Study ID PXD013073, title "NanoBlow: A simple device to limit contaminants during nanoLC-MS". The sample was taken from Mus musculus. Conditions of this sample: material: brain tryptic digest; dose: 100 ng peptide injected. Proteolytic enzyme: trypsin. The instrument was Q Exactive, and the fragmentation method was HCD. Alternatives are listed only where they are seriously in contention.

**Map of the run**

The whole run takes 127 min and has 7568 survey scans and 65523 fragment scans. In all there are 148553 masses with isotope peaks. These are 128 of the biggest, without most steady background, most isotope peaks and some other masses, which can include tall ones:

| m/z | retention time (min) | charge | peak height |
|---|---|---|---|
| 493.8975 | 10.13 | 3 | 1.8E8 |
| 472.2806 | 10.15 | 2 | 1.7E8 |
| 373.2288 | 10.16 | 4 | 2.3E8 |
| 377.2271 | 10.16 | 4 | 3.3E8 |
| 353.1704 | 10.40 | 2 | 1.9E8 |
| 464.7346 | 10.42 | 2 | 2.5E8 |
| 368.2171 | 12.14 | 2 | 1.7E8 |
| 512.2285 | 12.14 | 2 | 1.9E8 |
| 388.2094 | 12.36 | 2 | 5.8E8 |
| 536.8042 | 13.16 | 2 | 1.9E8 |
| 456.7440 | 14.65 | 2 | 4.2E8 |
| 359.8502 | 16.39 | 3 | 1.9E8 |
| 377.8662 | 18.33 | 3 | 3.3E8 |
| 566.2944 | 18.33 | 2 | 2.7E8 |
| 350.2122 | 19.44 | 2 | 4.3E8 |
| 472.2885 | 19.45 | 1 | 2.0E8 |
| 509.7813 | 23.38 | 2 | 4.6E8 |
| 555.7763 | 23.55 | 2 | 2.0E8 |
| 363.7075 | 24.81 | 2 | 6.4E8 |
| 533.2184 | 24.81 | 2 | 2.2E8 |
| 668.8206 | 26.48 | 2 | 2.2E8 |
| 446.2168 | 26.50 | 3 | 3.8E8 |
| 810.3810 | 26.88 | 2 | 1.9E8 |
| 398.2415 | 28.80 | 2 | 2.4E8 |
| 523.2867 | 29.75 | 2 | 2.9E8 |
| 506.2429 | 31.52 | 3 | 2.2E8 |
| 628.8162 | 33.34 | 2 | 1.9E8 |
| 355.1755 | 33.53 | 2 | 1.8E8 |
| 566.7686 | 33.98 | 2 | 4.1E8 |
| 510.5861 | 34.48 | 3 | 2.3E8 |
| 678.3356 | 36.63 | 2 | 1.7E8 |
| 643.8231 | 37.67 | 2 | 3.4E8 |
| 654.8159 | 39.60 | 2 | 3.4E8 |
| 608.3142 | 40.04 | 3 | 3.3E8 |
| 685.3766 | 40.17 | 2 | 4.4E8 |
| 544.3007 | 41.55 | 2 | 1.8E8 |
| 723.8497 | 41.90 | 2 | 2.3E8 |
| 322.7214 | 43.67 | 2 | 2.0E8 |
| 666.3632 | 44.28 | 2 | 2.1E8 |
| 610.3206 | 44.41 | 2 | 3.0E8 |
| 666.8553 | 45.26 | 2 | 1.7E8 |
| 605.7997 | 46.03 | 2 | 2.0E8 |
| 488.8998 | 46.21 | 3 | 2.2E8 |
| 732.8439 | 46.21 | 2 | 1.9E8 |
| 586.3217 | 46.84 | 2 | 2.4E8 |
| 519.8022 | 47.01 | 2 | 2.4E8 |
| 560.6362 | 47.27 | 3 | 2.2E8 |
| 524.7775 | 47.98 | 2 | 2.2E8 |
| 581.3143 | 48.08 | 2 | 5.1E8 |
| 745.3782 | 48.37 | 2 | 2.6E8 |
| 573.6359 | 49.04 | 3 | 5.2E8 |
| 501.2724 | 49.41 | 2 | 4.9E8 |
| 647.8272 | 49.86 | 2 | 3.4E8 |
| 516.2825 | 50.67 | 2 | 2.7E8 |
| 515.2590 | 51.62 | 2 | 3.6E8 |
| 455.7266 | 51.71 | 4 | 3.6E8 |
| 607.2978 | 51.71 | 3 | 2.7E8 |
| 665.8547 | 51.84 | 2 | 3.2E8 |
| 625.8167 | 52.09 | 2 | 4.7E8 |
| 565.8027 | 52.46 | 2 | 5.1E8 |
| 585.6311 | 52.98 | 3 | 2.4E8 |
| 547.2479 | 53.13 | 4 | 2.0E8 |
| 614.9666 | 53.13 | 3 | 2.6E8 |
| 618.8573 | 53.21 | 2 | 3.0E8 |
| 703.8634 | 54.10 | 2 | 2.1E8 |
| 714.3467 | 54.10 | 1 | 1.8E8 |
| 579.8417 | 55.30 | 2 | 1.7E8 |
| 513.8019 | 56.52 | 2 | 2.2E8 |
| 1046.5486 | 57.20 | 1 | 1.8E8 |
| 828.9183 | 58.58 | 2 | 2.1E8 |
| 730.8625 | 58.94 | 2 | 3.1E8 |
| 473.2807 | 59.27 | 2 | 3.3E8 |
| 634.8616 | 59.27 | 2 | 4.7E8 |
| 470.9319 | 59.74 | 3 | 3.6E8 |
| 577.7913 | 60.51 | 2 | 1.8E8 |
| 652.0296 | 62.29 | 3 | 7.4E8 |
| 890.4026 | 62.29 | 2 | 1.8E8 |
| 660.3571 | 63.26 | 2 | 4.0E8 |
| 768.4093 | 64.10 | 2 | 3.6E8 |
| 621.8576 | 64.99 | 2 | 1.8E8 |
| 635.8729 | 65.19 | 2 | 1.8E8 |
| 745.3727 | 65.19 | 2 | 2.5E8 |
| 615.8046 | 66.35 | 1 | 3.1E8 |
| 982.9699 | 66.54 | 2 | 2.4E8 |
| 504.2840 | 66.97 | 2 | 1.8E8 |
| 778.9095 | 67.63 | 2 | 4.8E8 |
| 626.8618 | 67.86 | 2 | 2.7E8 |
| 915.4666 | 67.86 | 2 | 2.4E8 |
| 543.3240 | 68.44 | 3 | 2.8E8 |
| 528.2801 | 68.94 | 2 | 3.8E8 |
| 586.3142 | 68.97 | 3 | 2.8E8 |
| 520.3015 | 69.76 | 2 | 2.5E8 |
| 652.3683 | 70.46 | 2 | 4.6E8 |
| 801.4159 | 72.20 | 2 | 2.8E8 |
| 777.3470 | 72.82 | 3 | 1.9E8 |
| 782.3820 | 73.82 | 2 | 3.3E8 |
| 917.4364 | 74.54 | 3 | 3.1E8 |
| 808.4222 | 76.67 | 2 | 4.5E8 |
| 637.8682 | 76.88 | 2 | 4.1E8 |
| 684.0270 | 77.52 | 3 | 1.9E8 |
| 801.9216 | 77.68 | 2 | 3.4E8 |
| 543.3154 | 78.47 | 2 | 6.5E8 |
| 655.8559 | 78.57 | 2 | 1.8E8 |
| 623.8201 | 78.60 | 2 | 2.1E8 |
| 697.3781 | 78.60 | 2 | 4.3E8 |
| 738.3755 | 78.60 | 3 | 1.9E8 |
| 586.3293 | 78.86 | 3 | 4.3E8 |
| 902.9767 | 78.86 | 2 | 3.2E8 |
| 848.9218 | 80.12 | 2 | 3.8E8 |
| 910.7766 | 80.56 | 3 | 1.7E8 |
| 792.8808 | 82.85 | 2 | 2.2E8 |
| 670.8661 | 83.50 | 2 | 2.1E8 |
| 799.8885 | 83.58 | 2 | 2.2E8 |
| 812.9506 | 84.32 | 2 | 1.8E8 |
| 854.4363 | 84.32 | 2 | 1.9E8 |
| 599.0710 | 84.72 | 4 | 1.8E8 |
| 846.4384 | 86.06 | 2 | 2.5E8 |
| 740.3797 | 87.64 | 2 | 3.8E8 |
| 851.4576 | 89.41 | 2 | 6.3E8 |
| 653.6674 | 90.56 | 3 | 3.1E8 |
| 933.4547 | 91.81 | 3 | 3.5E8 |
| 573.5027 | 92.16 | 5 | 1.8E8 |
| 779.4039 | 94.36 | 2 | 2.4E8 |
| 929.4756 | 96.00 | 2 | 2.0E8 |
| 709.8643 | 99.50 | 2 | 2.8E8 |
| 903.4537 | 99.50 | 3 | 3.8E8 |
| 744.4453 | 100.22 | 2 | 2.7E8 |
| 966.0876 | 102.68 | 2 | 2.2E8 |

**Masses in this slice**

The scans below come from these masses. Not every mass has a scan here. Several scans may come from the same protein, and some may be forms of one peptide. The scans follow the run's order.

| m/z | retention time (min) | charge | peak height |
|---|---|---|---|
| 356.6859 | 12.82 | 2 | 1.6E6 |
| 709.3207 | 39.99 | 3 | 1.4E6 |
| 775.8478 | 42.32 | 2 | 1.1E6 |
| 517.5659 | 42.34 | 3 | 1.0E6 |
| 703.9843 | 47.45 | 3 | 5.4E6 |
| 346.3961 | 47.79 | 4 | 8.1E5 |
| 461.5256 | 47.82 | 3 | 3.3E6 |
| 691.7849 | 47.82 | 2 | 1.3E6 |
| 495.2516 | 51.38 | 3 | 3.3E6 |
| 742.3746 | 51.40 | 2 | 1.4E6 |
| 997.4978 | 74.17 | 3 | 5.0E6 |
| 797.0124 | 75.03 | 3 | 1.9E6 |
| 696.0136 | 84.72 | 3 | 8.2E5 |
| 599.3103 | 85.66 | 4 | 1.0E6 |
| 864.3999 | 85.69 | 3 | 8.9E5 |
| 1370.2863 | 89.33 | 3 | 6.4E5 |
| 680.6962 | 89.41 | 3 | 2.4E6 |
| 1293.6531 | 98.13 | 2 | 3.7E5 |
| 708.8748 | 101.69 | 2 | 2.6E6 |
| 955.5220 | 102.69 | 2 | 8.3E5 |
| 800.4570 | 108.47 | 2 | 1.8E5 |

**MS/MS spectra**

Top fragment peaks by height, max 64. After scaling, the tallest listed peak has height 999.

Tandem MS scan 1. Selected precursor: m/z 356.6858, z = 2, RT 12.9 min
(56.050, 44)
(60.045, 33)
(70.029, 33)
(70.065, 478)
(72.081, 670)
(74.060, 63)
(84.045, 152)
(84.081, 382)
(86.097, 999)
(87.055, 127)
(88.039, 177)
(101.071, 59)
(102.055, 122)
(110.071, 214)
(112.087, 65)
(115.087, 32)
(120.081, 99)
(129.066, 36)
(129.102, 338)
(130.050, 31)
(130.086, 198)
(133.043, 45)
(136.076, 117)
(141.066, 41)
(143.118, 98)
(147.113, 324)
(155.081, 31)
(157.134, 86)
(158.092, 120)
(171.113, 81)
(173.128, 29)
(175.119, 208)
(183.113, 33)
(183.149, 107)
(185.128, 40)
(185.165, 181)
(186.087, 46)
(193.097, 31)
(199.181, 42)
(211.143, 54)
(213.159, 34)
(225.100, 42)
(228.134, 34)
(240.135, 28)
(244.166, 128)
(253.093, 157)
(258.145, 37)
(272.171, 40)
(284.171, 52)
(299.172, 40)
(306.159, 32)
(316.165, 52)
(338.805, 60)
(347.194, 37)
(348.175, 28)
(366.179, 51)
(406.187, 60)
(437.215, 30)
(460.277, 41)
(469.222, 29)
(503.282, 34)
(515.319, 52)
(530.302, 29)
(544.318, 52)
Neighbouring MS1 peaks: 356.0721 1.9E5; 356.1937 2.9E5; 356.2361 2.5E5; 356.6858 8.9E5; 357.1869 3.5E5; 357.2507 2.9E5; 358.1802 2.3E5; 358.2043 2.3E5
Fragment ions: no ion series assigned
Rank 1: no peptide assigned

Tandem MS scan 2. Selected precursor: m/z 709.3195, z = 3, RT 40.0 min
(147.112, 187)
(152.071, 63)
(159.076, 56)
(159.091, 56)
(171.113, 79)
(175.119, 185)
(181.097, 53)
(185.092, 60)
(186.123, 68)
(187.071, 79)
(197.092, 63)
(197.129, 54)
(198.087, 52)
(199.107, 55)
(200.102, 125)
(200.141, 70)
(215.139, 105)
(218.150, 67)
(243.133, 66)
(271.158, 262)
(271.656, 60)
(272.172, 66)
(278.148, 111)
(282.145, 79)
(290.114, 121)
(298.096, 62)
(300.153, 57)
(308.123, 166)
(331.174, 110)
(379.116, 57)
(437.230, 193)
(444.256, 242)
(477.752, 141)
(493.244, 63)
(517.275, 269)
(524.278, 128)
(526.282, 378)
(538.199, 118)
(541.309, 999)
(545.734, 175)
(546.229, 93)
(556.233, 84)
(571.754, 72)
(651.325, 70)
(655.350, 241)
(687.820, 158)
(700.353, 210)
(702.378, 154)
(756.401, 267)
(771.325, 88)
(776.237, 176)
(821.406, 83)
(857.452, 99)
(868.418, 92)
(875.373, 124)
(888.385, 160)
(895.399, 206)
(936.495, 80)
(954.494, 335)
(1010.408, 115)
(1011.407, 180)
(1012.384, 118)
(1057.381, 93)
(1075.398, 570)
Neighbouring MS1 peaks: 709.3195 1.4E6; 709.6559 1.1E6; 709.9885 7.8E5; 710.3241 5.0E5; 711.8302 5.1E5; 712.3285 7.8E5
Fragment ions:
immonium W 159.091
PT-CO internal 171.113
y1 175.119
PT-H2O internal 181.097
PT internal 199.107
y5^2 271.158
a2 272.172
PTT-H2O internal 282.145
HC[+57.0215] internal 298.096
PTT internal 300.153
b3 437.230
y4 444.256
y9^2 477.752
y10-H2O^2 517.275
y5-NH3 524.278
y10^2 526.282
b8^2 538.199
y5 541.309
y6 655.350
y7 756.401
y8 857.452
y9-H2O 936.495
y9 954.494
b8-H2O 1057.381
b8 1075.398
Rank 1: WLHC[+57.0215]M[+15.9949]TDDPPTTNPPTAR
How sure: 0.99

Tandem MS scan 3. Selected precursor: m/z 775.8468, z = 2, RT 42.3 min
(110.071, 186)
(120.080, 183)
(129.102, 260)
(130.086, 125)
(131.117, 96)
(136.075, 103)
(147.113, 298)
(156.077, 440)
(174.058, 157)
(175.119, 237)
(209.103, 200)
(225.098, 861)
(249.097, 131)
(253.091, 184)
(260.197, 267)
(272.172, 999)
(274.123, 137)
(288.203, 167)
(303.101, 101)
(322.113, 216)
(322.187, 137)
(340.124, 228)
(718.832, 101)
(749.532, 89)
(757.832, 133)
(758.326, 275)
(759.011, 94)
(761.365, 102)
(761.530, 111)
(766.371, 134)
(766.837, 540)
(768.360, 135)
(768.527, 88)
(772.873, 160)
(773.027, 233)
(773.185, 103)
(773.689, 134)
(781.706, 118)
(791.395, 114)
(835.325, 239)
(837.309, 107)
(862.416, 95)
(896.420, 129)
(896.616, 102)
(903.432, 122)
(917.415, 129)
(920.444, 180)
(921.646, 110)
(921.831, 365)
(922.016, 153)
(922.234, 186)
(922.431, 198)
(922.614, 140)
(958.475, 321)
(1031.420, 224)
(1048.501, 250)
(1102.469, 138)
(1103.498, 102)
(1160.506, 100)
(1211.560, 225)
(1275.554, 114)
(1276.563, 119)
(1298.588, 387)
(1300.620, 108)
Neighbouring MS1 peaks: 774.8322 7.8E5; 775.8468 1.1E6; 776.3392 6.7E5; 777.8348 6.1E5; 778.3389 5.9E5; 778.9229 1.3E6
Fragment ions:
immonium H 110.071
y1-H2O 129.102
y1-NH3 130.086
immonium Y 136.075
y1 147.113
a2 225.098
b2 253.091
y2 260.197
AAM internal 274.123
b3-H2O 322.113
b3 340.124
precursor-H2O^2 766.837
y7 791.395
y8 920.444
b9 1031.420
y9 1048.501
y10 1211.560
y11 1298.588
Rank 1: DHSYQEEAAMELK
How sure: 0.99

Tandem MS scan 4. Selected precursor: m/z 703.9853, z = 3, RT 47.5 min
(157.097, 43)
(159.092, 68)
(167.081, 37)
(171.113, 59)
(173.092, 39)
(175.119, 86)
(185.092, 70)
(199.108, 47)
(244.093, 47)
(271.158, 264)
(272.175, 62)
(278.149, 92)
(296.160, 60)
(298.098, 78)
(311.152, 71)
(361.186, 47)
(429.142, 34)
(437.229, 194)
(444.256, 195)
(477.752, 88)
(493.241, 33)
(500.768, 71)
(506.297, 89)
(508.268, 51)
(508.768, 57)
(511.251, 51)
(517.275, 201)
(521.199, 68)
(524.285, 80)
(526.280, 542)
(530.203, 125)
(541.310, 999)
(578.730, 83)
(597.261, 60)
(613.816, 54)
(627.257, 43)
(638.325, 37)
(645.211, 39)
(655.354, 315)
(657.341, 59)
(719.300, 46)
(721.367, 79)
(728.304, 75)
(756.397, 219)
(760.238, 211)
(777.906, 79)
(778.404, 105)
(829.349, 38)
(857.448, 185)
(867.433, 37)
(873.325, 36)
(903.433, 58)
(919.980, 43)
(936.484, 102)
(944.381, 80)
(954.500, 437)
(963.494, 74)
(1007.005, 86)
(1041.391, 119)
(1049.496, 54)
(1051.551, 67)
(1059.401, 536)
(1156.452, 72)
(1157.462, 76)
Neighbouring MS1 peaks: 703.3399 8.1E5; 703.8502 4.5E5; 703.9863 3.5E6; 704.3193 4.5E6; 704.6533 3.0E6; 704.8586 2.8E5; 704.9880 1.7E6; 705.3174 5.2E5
Against scan 2, this peptide measures about 16.00 Da lighter. Recurring here: that scan's y5, y5^2, y6, y7, y8, y9, y9^2 and y10^2. Shifted by that mass, divided by the ion's charge: scan 2's b8 to 1059.401, b8^2 to 530.203.
Fragment ions:
immonium W 159.092
PT-CO internal 171.113
TA internal 173.092
y1 175.119
PT internal 199.108
y5^2 271.158
a2 272.175
PPT-H2O internal 278.149
PPT internal 296.160
HC[+57.0215] internal 298.098
b3 437.229
y4 444.256
y9^2 477.752
PPTTN internal 511.251
y10-H2O^2 517.275
b8-H2O^2 521.199
y5-NH3 524.285
y10^2 526.280
b8^2 530.203
y5 541.310
b9^2 578.730
b4 597.261
b10^2 627.257
y6-NH3 638.325
y6 655.354
b12-H2O^2 719.300
b5 728.304
y7 756.397
b6 829.349
y8 857.448
y9-H2O 936.484
b7 944.381
y9 954.500
b8-H2O 1041.391
y10 1051.551
b8 1059.401
b9 1156.452
b9 M+1 1157.462
Rank 1: WLHC[+57.0215]MTDDPPTTNPPTAR
How sure: 0.99

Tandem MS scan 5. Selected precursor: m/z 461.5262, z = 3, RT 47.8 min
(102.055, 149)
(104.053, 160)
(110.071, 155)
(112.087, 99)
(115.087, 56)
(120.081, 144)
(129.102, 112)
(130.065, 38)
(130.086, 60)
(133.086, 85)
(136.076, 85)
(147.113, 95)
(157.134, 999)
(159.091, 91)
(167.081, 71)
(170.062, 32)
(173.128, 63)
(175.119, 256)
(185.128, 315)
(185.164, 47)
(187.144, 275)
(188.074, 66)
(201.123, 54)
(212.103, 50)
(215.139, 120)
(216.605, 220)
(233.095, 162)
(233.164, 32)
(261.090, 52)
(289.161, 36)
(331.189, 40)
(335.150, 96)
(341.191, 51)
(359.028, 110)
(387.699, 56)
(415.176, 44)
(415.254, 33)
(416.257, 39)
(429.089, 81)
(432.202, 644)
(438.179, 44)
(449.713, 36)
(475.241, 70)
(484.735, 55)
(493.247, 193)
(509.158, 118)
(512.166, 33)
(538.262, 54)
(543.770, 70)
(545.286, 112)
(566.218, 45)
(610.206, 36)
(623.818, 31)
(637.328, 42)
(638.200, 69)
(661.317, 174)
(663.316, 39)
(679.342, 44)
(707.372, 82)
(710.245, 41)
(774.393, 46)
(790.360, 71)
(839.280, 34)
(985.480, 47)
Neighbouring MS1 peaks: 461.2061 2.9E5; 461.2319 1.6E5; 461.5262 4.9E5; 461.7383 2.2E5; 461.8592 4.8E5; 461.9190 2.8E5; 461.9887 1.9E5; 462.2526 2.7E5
Fragment ions:
immonium E 102.055
immonium R-NH3 112.087
a2 157.134
y1 175.119
b2 185.128
y3^2 216.605
y2 335.150
y3-NH3 415.176
y3 432.202
b5 509.158
y4 545.286
a6 610.206
b6 638.200
Rank 1: ALVGDEAELPC[+57.0215]R, carrying an iron(III) ion in place of three protons (+52.911 Da) at an undetermined site
How sure: 0.90

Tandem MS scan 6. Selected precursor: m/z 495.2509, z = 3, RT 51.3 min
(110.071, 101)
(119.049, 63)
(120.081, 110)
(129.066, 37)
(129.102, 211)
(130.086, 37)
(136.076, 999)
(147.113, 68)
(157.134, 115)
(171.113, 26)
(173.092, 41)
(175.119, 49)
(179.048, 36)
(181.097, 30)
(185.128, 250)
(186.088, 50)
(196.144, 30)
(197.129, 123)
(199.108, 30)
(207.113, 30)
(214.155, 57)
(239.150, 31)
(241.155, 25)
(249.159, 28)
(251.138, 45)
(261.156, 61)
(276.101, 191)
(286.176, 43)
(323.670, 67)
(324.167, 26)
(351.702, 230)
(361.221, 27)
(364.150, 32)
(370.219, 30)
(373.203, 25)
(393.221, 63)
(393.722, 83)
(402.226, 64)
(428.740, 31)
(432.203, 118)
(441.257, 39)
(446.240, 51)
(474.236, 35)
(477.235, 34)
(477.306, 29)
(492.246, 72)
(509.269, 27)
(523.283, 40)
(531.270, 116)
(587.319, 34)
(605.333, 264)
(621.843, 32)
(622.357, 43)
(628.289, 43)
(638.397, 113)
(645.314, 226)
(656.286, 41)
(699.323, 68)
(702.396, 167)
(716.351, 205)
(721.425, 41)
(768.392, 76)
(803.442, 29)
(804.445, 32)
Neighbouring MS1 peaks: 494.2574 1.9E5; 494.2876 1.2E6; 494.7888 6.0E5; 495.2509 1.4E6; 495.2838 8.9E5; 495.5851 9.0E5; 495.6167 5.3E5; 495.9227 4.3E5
Fragment ions:
immonium F 120.081
immonium Y 136.076
y1 179.048
AN internal 186.088
y2 276.101
TFD internal 364.150
NVR internal 370.219
y3 432.203
ANVR internal 441.257
b4-H2O 474.236
b8^2 477.235
b4 492.246
y4 531.270
b5-H2O 587.319
b5 605.333
y5-NH3 628.289
y5 645.314
y6-NH3 699.323
y6 716.351
b6 768.392
Rank 1: KTFDLYANVRPC[+57.0215]
How sure: 0.99

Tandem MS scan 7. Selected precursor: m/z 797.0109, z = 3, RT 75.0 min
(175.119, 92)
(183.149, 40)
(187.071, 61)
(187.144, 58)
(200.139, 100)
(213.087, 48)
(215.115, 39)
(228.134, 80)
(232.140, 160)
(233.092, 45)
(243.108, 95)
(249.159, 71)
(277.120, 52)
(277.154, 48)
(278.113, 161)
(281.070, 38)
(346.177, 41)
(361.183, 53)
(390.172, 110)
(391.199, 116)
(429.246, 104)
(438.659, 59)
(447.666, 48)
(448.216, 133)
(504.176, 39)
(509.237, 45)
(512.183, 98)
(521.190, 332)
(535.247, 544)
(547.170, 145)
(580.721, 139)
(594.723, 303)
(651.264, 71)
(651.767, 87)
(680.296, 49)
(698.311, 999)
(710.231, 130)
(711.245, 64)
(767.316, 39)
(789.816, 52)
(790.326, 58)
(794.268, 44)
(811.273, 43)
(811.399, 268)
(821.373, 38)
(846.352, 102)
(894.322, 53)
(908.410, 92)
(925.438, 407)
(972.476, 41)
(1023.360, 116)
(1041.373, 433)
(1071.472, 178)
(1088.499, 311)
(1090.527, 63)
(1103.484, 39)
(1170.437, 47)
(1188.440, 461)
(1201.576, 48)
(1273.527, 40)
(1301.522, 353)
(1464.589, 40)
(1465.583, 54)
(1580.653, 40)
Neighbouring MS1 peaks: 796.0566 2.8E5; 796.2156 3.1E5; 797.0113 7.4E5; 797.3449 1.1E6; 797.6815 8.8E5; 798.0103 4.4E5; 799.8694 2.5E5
Fragment ions:
y1 175.119
EG internal 187.071
NL-CO internal 200.139
y2-NH3 215.115
NL internal 228.134
y2 232.140
LY-CO internal 249.159
EF internal 277.120
LY internal 277.154
YN internal 278.113
b2 281.070
y3 361.183
LYN internal 391.199
b7-H2O^2 447.666
y4 448.216
b8-H2O^2 512.183
b8^2 521.190
y5 535.247
b4 547.170
b9^2 594.723
b10^2 651.264
b10^2 M+1 651.767
y6-H2O 680.296
y6 698.311
b5 710.231
b12^2 789.816
b6 811.273
y7 811.399
b13^2 846.352
b7-H2O 894.322
y8-NH3 908.410
y8 925.438
b8-H2O 1023.360
b8 1041.373
y9-NH3 1071.472
y9 1088.499
b9-H2O 1170.437
b9 1188.440
y10 1201.576
a10 1273.527
b10 1301.522
b11 1464.589
b11 M+1 1465.583
Rank 1: C[+39.9949]HEHYTTEFLYNLYSSEGR
How sure: 0.75

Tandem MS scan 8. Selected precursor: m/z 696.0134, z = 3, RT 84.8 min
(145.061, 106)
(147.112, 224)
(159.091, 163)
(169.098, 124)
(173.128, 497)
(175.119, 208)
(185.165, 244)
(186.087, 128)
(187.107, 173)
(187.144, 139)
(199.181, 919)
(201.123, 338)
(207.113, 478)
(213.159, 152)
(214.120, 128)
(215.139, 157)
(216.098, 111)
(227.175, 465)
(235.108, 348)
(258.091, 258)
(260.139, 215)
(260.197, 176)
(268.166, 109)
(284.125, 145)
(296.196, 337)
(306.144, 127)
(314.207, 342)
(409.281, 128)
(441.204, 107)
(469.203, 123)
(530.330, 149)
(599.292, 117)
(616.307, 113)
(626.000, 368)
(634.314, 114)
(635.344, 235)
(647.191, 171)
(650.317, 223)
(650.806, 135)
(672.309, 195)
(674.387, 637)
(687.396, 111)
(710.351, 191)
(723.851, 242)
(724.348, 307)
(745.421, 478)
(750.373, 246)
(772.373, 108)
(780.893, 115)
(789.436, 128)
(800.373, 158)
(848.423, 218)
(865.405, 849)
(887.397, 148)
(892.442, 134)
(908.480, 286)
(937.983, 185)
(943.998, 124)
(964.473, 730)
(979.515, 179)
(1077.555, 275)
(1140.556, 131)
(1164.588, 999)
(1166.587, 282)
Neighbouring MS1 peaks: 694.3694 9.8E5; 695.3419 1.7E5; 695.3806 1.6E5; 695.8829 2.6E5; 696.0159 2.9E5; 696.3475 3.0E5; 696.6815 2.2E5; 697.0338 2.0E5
Fragment ions:
y1 147.112
a2 207.113
AGS internal 216.098
b2 235.108
y2 260.197
b3 306.144
y5 530.330
b6-H2O 616.307
b6 634.314
y7 674.387
y8 745.421
b8 848.423
y9 908.480
y10 979.515
Rank 1: SFANTLVDVC[+57.0215]AYAGSGNVLK
How sure: 0.99
Likely interfering peptide: LLSLVDDEAFIR/2 at m/z 695.88, with y1 175.119, b2 227.175, b3 314.207, y6 750.373, y7 865.405, y8 964.473, y9 1077.555, y10 1164.588

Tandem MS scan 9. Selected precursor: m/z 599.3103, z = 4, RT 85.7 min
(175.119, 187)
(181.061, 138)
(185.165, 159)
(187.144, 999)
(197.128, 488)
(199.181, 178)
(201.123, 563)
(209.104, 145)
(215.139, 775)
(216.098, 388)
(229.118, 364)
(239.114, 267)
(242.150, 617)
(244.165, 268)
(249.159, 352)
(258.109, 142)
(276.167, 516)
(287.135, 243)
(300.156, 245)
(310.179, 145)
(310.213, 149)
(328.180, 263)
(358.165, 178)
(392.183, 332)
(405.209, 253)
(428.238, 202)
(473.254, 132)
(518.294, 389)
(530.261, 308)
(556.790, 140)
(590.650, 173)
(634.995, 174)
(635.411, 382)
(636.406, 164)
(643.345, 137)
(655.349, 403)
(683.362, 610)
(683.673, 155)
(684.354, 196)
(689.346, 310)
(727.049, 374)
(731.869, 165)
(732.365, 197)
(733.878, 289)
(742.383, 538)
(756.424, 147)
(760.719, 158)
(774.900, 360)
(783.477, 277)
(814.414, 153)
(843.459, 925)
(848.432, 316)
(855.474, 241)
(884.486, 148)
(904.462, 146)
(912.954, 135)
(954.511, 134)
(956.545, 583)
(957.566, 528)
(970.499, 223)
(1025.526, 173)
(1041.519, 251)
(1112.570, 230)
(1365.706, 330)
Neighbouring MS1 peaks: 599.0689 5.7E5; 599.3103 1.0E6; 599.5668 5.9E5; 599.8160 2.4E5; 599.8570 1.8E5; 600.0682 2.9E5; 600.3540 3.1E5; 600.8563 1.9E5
Fragment ions:
y1 175.119
b2 216.098
b3 287.135
y20^3 727.049
y14^2 774.900
y15^2 848.432
y16^2 912.954
Rank 1: SQAALVEFGADFDHSAIPIHIR
How sure: 0.90
Likely interfering peptide: LTLYDIAHTPGVAADLSHIETR/4 at m/z 599.07, with b2 215.139, y2 276.167, y3 405.209, y4 518.294, y5 655.349, y6 742.383, y7 855.474, y8 970.499, y10 1112.570, y13 1365.706

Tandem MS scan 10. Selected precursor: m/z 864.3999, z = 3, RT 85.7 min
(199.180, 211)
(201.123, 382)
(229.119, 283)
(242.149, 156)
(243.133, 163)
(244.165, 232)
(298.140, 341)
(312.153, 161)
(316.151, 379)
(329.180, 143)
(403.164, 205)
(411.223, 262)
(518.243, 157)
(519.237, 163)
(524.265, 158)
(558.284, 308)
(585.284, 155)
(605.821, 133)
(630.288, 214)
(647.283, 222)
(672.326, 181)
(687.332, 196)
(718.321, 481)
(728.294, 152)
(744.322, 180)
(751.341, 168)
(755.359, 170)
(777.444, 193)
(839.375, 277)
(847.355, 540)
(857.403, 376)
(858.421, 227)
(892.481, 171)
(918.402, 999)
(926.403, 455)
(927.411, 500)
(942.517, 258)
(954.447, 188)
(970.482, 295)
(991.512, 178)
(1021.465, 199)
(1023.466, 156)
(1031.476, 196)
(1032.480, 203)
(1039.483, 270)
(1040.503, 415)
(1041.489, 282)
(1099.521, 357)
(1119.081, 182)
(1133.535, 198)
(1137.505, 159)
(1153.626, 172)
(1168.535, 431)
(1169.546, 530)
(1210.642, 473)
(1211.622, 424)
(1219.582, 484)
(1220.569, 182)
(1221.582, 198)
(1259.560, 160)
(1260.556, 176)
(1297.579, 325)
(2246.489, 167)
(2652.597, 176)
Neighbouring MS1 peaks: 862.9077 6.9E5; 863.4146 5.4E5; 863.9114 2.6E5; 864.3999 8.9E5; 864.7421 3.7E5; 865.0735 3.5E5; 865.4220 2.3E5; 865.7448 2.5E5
Fragment ions:
y2 244.165
b3-NH3 312.153
b3 329.180
LEC[+57.0215] internal 403.164
y4 518.243
b11^2 630.288
y5 647.283
y6 718.321
b7 744.322
b8-H2O 839.375
y7 847.355
b8 857.403
y8 918.402
b9 970.482
y9 1031.476
y9 M+1 1032.480
b10 1099.521
y11 1219.582
b11 1259.560
b11 M+1 1260.556
Rank 1: KAEEDGNLLEC[+57.0215]ISTLAEAENC[+57.0215]PK
How sure: 0.99

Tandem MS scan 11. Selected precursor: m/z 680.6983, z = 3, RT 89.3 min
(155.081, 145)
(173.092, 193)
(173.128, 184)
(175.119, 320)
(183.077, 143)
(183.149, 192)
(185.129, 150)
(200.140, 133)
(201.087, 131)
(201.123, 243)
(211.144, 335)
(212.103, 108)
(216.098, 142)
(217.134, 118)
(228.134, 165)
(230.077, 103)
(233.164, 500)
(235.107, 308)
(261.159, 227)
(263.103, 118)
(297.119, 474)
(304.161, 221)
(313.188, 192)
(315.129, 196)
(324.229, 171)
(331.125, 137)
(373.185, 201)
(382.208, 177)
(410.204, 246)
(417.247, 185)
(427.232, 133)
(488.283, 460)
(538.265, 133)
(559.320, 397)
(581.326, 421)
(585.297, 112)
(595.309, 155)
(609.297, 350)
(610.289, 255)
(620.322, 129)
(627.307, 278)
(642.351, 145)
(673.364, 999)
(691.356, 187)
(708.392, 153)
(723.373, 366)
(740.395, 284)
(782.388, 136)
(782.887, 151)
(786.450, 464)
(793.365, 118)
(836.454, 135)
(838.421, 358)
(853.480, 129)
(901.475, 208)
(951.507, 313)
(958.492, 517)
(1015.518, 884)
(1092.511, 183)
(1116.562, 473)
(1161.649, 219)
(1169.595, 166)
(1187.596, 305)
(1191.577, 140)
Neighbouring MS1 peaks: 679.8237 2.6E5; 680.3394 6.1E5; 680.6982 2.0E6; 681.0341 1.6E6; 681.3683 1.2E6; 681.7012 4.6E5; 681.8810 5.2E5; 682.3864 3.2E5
Fragment ions:
a2 173.092
y1 175.119
b2-H2O 183.077
AL internal 185.129
NL-CO internal 200.140
b2 201.087
TGG internal 216.098
NL internal 228.134
GGD internal 230.077
b3-H2O 297.119
y2 304.161
LQA internal 313.188
b3 315.129
TGGD internal 331.125
b4-H2O 410.204
y3 417.247
ANLQ internal 427.232
y4 488.283
b5-H2O 538.265
y5 559.320
y12-H2O^2 585.297
b6-H2O 609.297
b6-NH3 610.289
b6 627.307
y6 673.364
b7-NH3 723.373
b7 740.395
y7 786.450
b8-NH3 836.454
b8 853.480
y8 901.475
y9 958.492
y10 1015.518
y11 1116.562
y12-H2O 1169.595
y12 1187.596
Rank 1: EANLQALIATGGDINAAIER
How sure: 0.99

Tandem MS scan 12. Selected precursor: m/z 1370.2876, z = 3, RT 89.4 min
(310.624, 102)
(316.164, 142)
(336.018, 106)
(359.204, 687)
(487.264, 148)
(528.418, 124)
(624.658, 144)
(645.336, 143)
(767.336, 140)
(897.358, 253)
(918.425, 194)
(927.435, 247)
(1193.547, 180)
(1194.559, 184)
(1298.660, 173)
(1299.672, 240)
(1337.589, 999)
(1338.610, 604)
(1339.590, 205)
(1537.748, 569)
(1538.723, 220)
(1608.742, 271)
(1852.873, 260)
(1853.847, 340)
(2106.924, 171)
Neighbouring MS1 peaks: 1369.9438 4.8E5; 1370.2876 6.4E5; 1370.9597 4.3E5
Fragment ions:
PFA internal 316.164
y3 359.204
y4 487.264
y6 645.336
b7 897.358
y9 918.425
y12 1193.547
y12 M+1 1194.559
y14 1337.589
y17 1608.742
y19 1852.873
Rank 1: M[+15.9949]YTDIQEPMLNAAQEQFGGNPFATVGSSSTSGEGTQPSR via the M+2 peak
How sure: 0.35
Also possible: M[+15.9949]YTDIQEPMLN[+0.9840]AAQEQFGGNPFATVGSSSTSGEGTQPSR via the M+1 peak (0.10); M[+15.9949]YTDIQEPMLNAAQEQFGGN[+0.9840]PFATVGSSSTSGEGTQPSR via the M+1 peak (0.05)

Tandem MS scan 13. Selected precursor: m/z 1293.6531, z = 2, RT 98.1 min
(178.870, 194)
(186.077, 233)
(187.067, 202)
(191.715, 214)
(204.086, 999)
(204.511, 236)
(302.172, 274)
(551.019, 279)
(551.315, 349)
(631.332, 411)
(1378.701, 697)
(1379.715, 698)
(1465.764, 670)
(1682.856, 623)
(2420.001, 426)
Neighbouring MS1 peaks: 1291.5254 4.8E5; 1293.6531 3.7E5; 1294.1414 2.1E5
Fragment ions:
b3 302.172
y5 551.315
b6 631.332
y13 1378.701
y13 M+1 1379.715
y14 1465.764
Rank 1: TSLLSELC[+57.0215]SESPENVVSTTGFSIK via the M+1 peak
How sure: 0.45
Also possible: TSLLSELC[+57.0215]SESPEN[+0.9840]VVSTTGFSIK (0.15)

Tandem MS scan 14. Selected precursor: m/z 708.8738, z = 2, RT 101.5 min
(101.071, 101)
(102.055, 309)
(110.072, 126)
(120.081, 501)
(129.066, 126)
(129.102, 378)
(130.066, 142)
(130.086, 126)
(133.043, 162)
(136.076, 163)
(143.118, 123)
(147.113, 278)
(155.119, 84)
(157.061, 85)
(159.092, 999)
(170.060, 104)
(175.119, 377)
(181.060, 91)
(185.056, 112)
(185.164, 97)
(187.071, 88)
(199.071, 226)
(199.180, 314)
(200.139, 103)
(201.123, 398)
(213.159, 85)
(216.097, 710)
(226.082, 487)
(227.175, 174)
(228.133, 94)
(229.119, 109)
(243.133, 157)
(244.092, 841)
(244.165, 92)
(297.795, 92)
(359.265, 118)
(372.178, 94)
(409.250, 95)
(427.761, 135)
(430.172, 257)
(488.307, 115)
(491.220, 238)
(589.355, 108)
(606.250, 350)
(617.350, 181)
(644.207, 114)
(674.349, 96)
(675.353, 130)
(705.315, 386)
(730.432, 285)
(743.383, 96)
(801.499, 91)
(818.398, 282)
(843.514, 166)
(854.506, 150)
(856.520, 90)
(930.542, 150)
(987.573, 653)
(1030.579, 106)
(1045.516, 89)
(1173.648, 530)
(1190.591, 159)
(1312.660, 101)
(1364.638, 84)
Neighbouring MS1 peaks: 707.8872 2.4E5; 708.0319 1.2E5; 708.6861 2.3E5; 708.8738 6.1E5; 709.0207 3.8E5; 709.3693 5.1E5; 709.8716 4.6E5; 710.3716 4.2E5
Fragment ions:
immonium E 102.055
y1-H2O 129.102
y1-NH3 130.086
y1 147.113
immonium W 159.092
LV-CO internal 185.164
LL-CO internal 199.180
SL internal 201.123
LV internal 213.159
a2 216.097
b2-H2O 226.082
LL internal 227.175
LE internal 243.133
b2 244.092
y3 359.265
LEE internal 372.178
b3 430.172
y4 488.307
y5 617.350
y6 730.432
y7 843.514
y8 930.542
y9 987.573
y10 1173.648
Rank 1: NEWGSLLEELVK
How sure: 0.99

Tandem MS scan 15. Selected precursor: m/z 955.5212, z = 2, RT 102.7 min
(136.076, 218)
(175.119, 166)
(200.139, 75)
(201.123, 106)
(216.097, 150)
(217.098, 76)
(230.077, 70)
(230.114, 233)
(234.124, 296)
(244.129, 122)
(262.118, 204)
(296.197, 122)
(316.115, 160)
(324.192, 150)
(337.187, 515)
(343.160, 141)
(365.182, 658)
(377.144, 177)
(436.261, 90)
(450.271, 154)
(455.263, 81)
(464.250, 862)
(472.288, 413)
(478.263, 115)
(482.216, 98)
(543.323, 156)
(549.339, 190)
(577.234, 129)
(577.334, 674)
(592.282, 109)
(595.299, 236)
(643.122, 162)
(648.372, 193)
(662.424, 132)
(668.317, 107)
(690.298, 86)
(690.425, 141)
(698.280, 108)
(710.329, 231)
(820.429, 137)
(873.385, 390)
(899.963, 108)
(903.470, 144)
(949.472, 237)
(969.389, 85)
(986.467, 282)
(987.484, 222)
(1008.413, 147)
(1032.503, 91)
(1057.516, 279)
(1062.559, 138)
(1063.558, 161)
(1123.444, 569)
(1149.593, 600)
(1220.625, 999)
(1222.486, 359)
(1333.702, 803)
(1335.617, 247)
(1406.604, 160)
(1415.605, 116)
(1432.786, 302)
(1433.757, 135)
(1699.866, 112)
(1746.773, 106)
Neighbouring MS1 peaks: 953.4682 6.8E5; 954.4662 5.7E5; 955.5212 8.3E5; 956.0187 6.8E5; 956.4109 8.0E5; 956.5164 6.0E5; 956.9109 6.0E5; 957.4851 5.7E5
Fragment ions:
immonium Y 136.076
y1 175.119
a4 337.187
b4 365.182
a5 450.271
y4-NH3 455.263
PN[-17.0265]GLV internal 464.250
y4 472.288
b5 478.263
y5 543.323
a6 549.339
b6 577.334
a7 662.424
b7 690.425
y7 820.429
y8 949.472
y9 1062.559
y9 M+1 1063.558
y10 1149.593
y11 1220.625
y12 1333.702
y13 1432.786
Rank 1: LPN[-17.0265]GLVIASLENYAPLSR
How sure: 0.70

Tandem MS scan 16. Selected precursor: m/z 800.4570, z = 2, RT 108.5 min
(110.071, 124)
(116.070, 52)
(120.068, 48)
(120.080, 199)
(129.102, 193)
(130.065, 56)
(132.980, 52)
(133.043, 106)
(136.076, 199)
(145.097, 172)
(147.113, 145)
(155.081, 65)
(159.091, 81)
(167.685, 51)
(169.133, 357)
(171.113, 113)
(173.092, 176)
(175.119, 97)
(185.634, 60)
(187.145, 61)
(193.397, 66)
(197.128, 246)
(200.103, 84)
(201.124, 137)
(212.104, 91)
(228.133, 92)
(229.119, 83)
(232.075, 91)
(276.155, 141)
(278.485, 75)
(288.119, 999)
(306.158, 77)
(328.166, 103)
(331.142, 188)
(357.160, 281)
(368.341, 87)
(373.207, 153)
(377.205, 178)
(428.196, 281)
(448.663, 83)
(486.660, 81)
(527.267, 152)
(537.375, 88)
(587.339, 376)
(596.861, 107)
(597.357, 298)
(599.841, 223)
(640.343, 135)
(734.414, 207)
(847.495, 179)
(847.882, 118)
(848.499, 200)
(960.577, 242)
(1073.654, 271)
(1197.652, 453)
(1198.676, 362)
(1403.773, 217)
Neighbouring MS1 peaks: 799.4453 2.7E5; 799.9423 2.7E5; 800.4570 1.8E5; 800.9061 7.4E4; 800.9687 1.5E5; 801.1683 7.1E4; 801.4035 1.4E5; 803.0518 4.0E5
Fragment ions:
immonium F 120.080
y1-H2O 129.102
immonium C(cam) 133.043
y1 147.113
a2 169.133
b2 197.128
y2 276.155
VC[+57.0215]A internal 331.142
b3 357.160
y3 377.205
b4 428.196
b5 527.267
y5 587.339
b6 640.343
y6 734.414
y7 847.495
b8-H2O 848.499
y8 960.577
y9 1073.654
y12 1403.773
Rank 1: PVC[+57.0215]AVLLLFPITEK
How sure: 0.99

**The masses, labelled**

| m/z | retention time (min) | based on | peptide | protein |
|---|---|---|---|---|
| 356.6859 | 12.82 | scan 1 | not assigned | - |
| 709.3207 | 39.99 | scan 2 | WLHC[+57.0215]M[+15.9949]TDDPPTTNPPTAR | Ndufa12 |
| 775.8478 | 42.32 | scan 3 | DHSYQEEAAMELK | Mog |
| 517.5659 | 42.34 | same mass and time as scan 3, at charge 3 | DHSYQEEAAMELK | Mog |
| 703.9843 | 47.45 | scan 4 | WLHC[+57.0215]MTDDPPTTNPPTAR | Ndufa12 |
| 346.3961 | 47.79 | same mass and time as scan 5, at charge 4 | ALVGDEAELPC[+57.0215]R, carrying an iron(III) ion in place of three protons (+52.911 Da) at an undetermined site | Mog |
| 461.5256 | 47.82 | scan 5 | ALVGDEAELPC[+57.0215]R, carrying an iron(III) ion in place of three protons (+52.911 Da) at an undetermined site | Mog |
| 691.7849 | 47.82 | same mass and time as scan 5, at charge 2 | ALVGDEAELPC[+57.0215]R, carrying an iron(III) ion in place of three protons (+52.911 Da) at an undetermined site | Mog |
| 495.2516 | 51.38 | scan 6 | KTFDLYANVRPC[+57.0215] | Idh3a |
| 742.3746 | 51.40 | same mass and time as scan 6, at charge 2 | KTFDLYANVRPC[+57.0215] | Idh3a |
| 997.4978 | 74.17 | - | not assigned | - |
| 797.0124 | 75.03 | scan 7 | C[+39.9949]HEHYTTEFLYNLYSSEGR (uncertain) | Pfkl, if the peptide is right |
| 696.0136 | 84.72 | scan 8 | SFANTLVDVC[+57.0215]AYAGSGNVLK | Psmd2 |
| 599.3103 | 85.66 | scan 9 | SQAALVEFGADFDHSAIPIHIR | Pnma8b |
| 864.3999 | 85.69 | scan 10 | KAEEDGNLLEC[+57.0215]ISTLAEAENC[+57.0215]PK | Pnma8b |
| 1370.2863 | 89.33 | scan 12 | M[+15.9949]YTDIQEPMLNAAQEQFGGNPFATVGSSSTSGEGTQPSR via the M+2 peak (only a guess) | Ubqln2, if the peptide is right |
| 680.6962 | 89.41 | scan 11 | EANLQALIATGGDINAAIER | Ubqln2 (or a close relative) |
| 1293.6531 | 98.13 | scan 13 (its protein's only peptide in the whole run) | TSLLSELC[+57.0215]SESPENVVSTTGFSIK via the M+1 peak (only a guess) | Arl15, if the peptide is right (rests on one peptide) |
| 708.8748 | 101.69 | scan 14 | NEWGSLLEELVK | Pfkl |
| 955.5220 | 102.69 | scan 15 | LPN[-17.0265]GLVIASLENYAPLSR (uncertain) | Uqcrc2, if the peptide is right |
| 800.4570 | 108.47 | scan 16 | PVC[+57.0215]AVLLLFPITEK | Uchl3 (or a close relative) |

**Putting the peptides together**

- Scans 3 and 5: 2 peptides of Myelin-oligodendrocyte glycoprotein (Mog, Q61885). These scans cover residues 42-53 and 130-142 of its 246 residues.
- Scans 9 and 10: 2 peptides of PNMA family member 8B (Pnma8b, G3X9N3). These scans cover residues 62-83 and 423-445 of its 661 residues.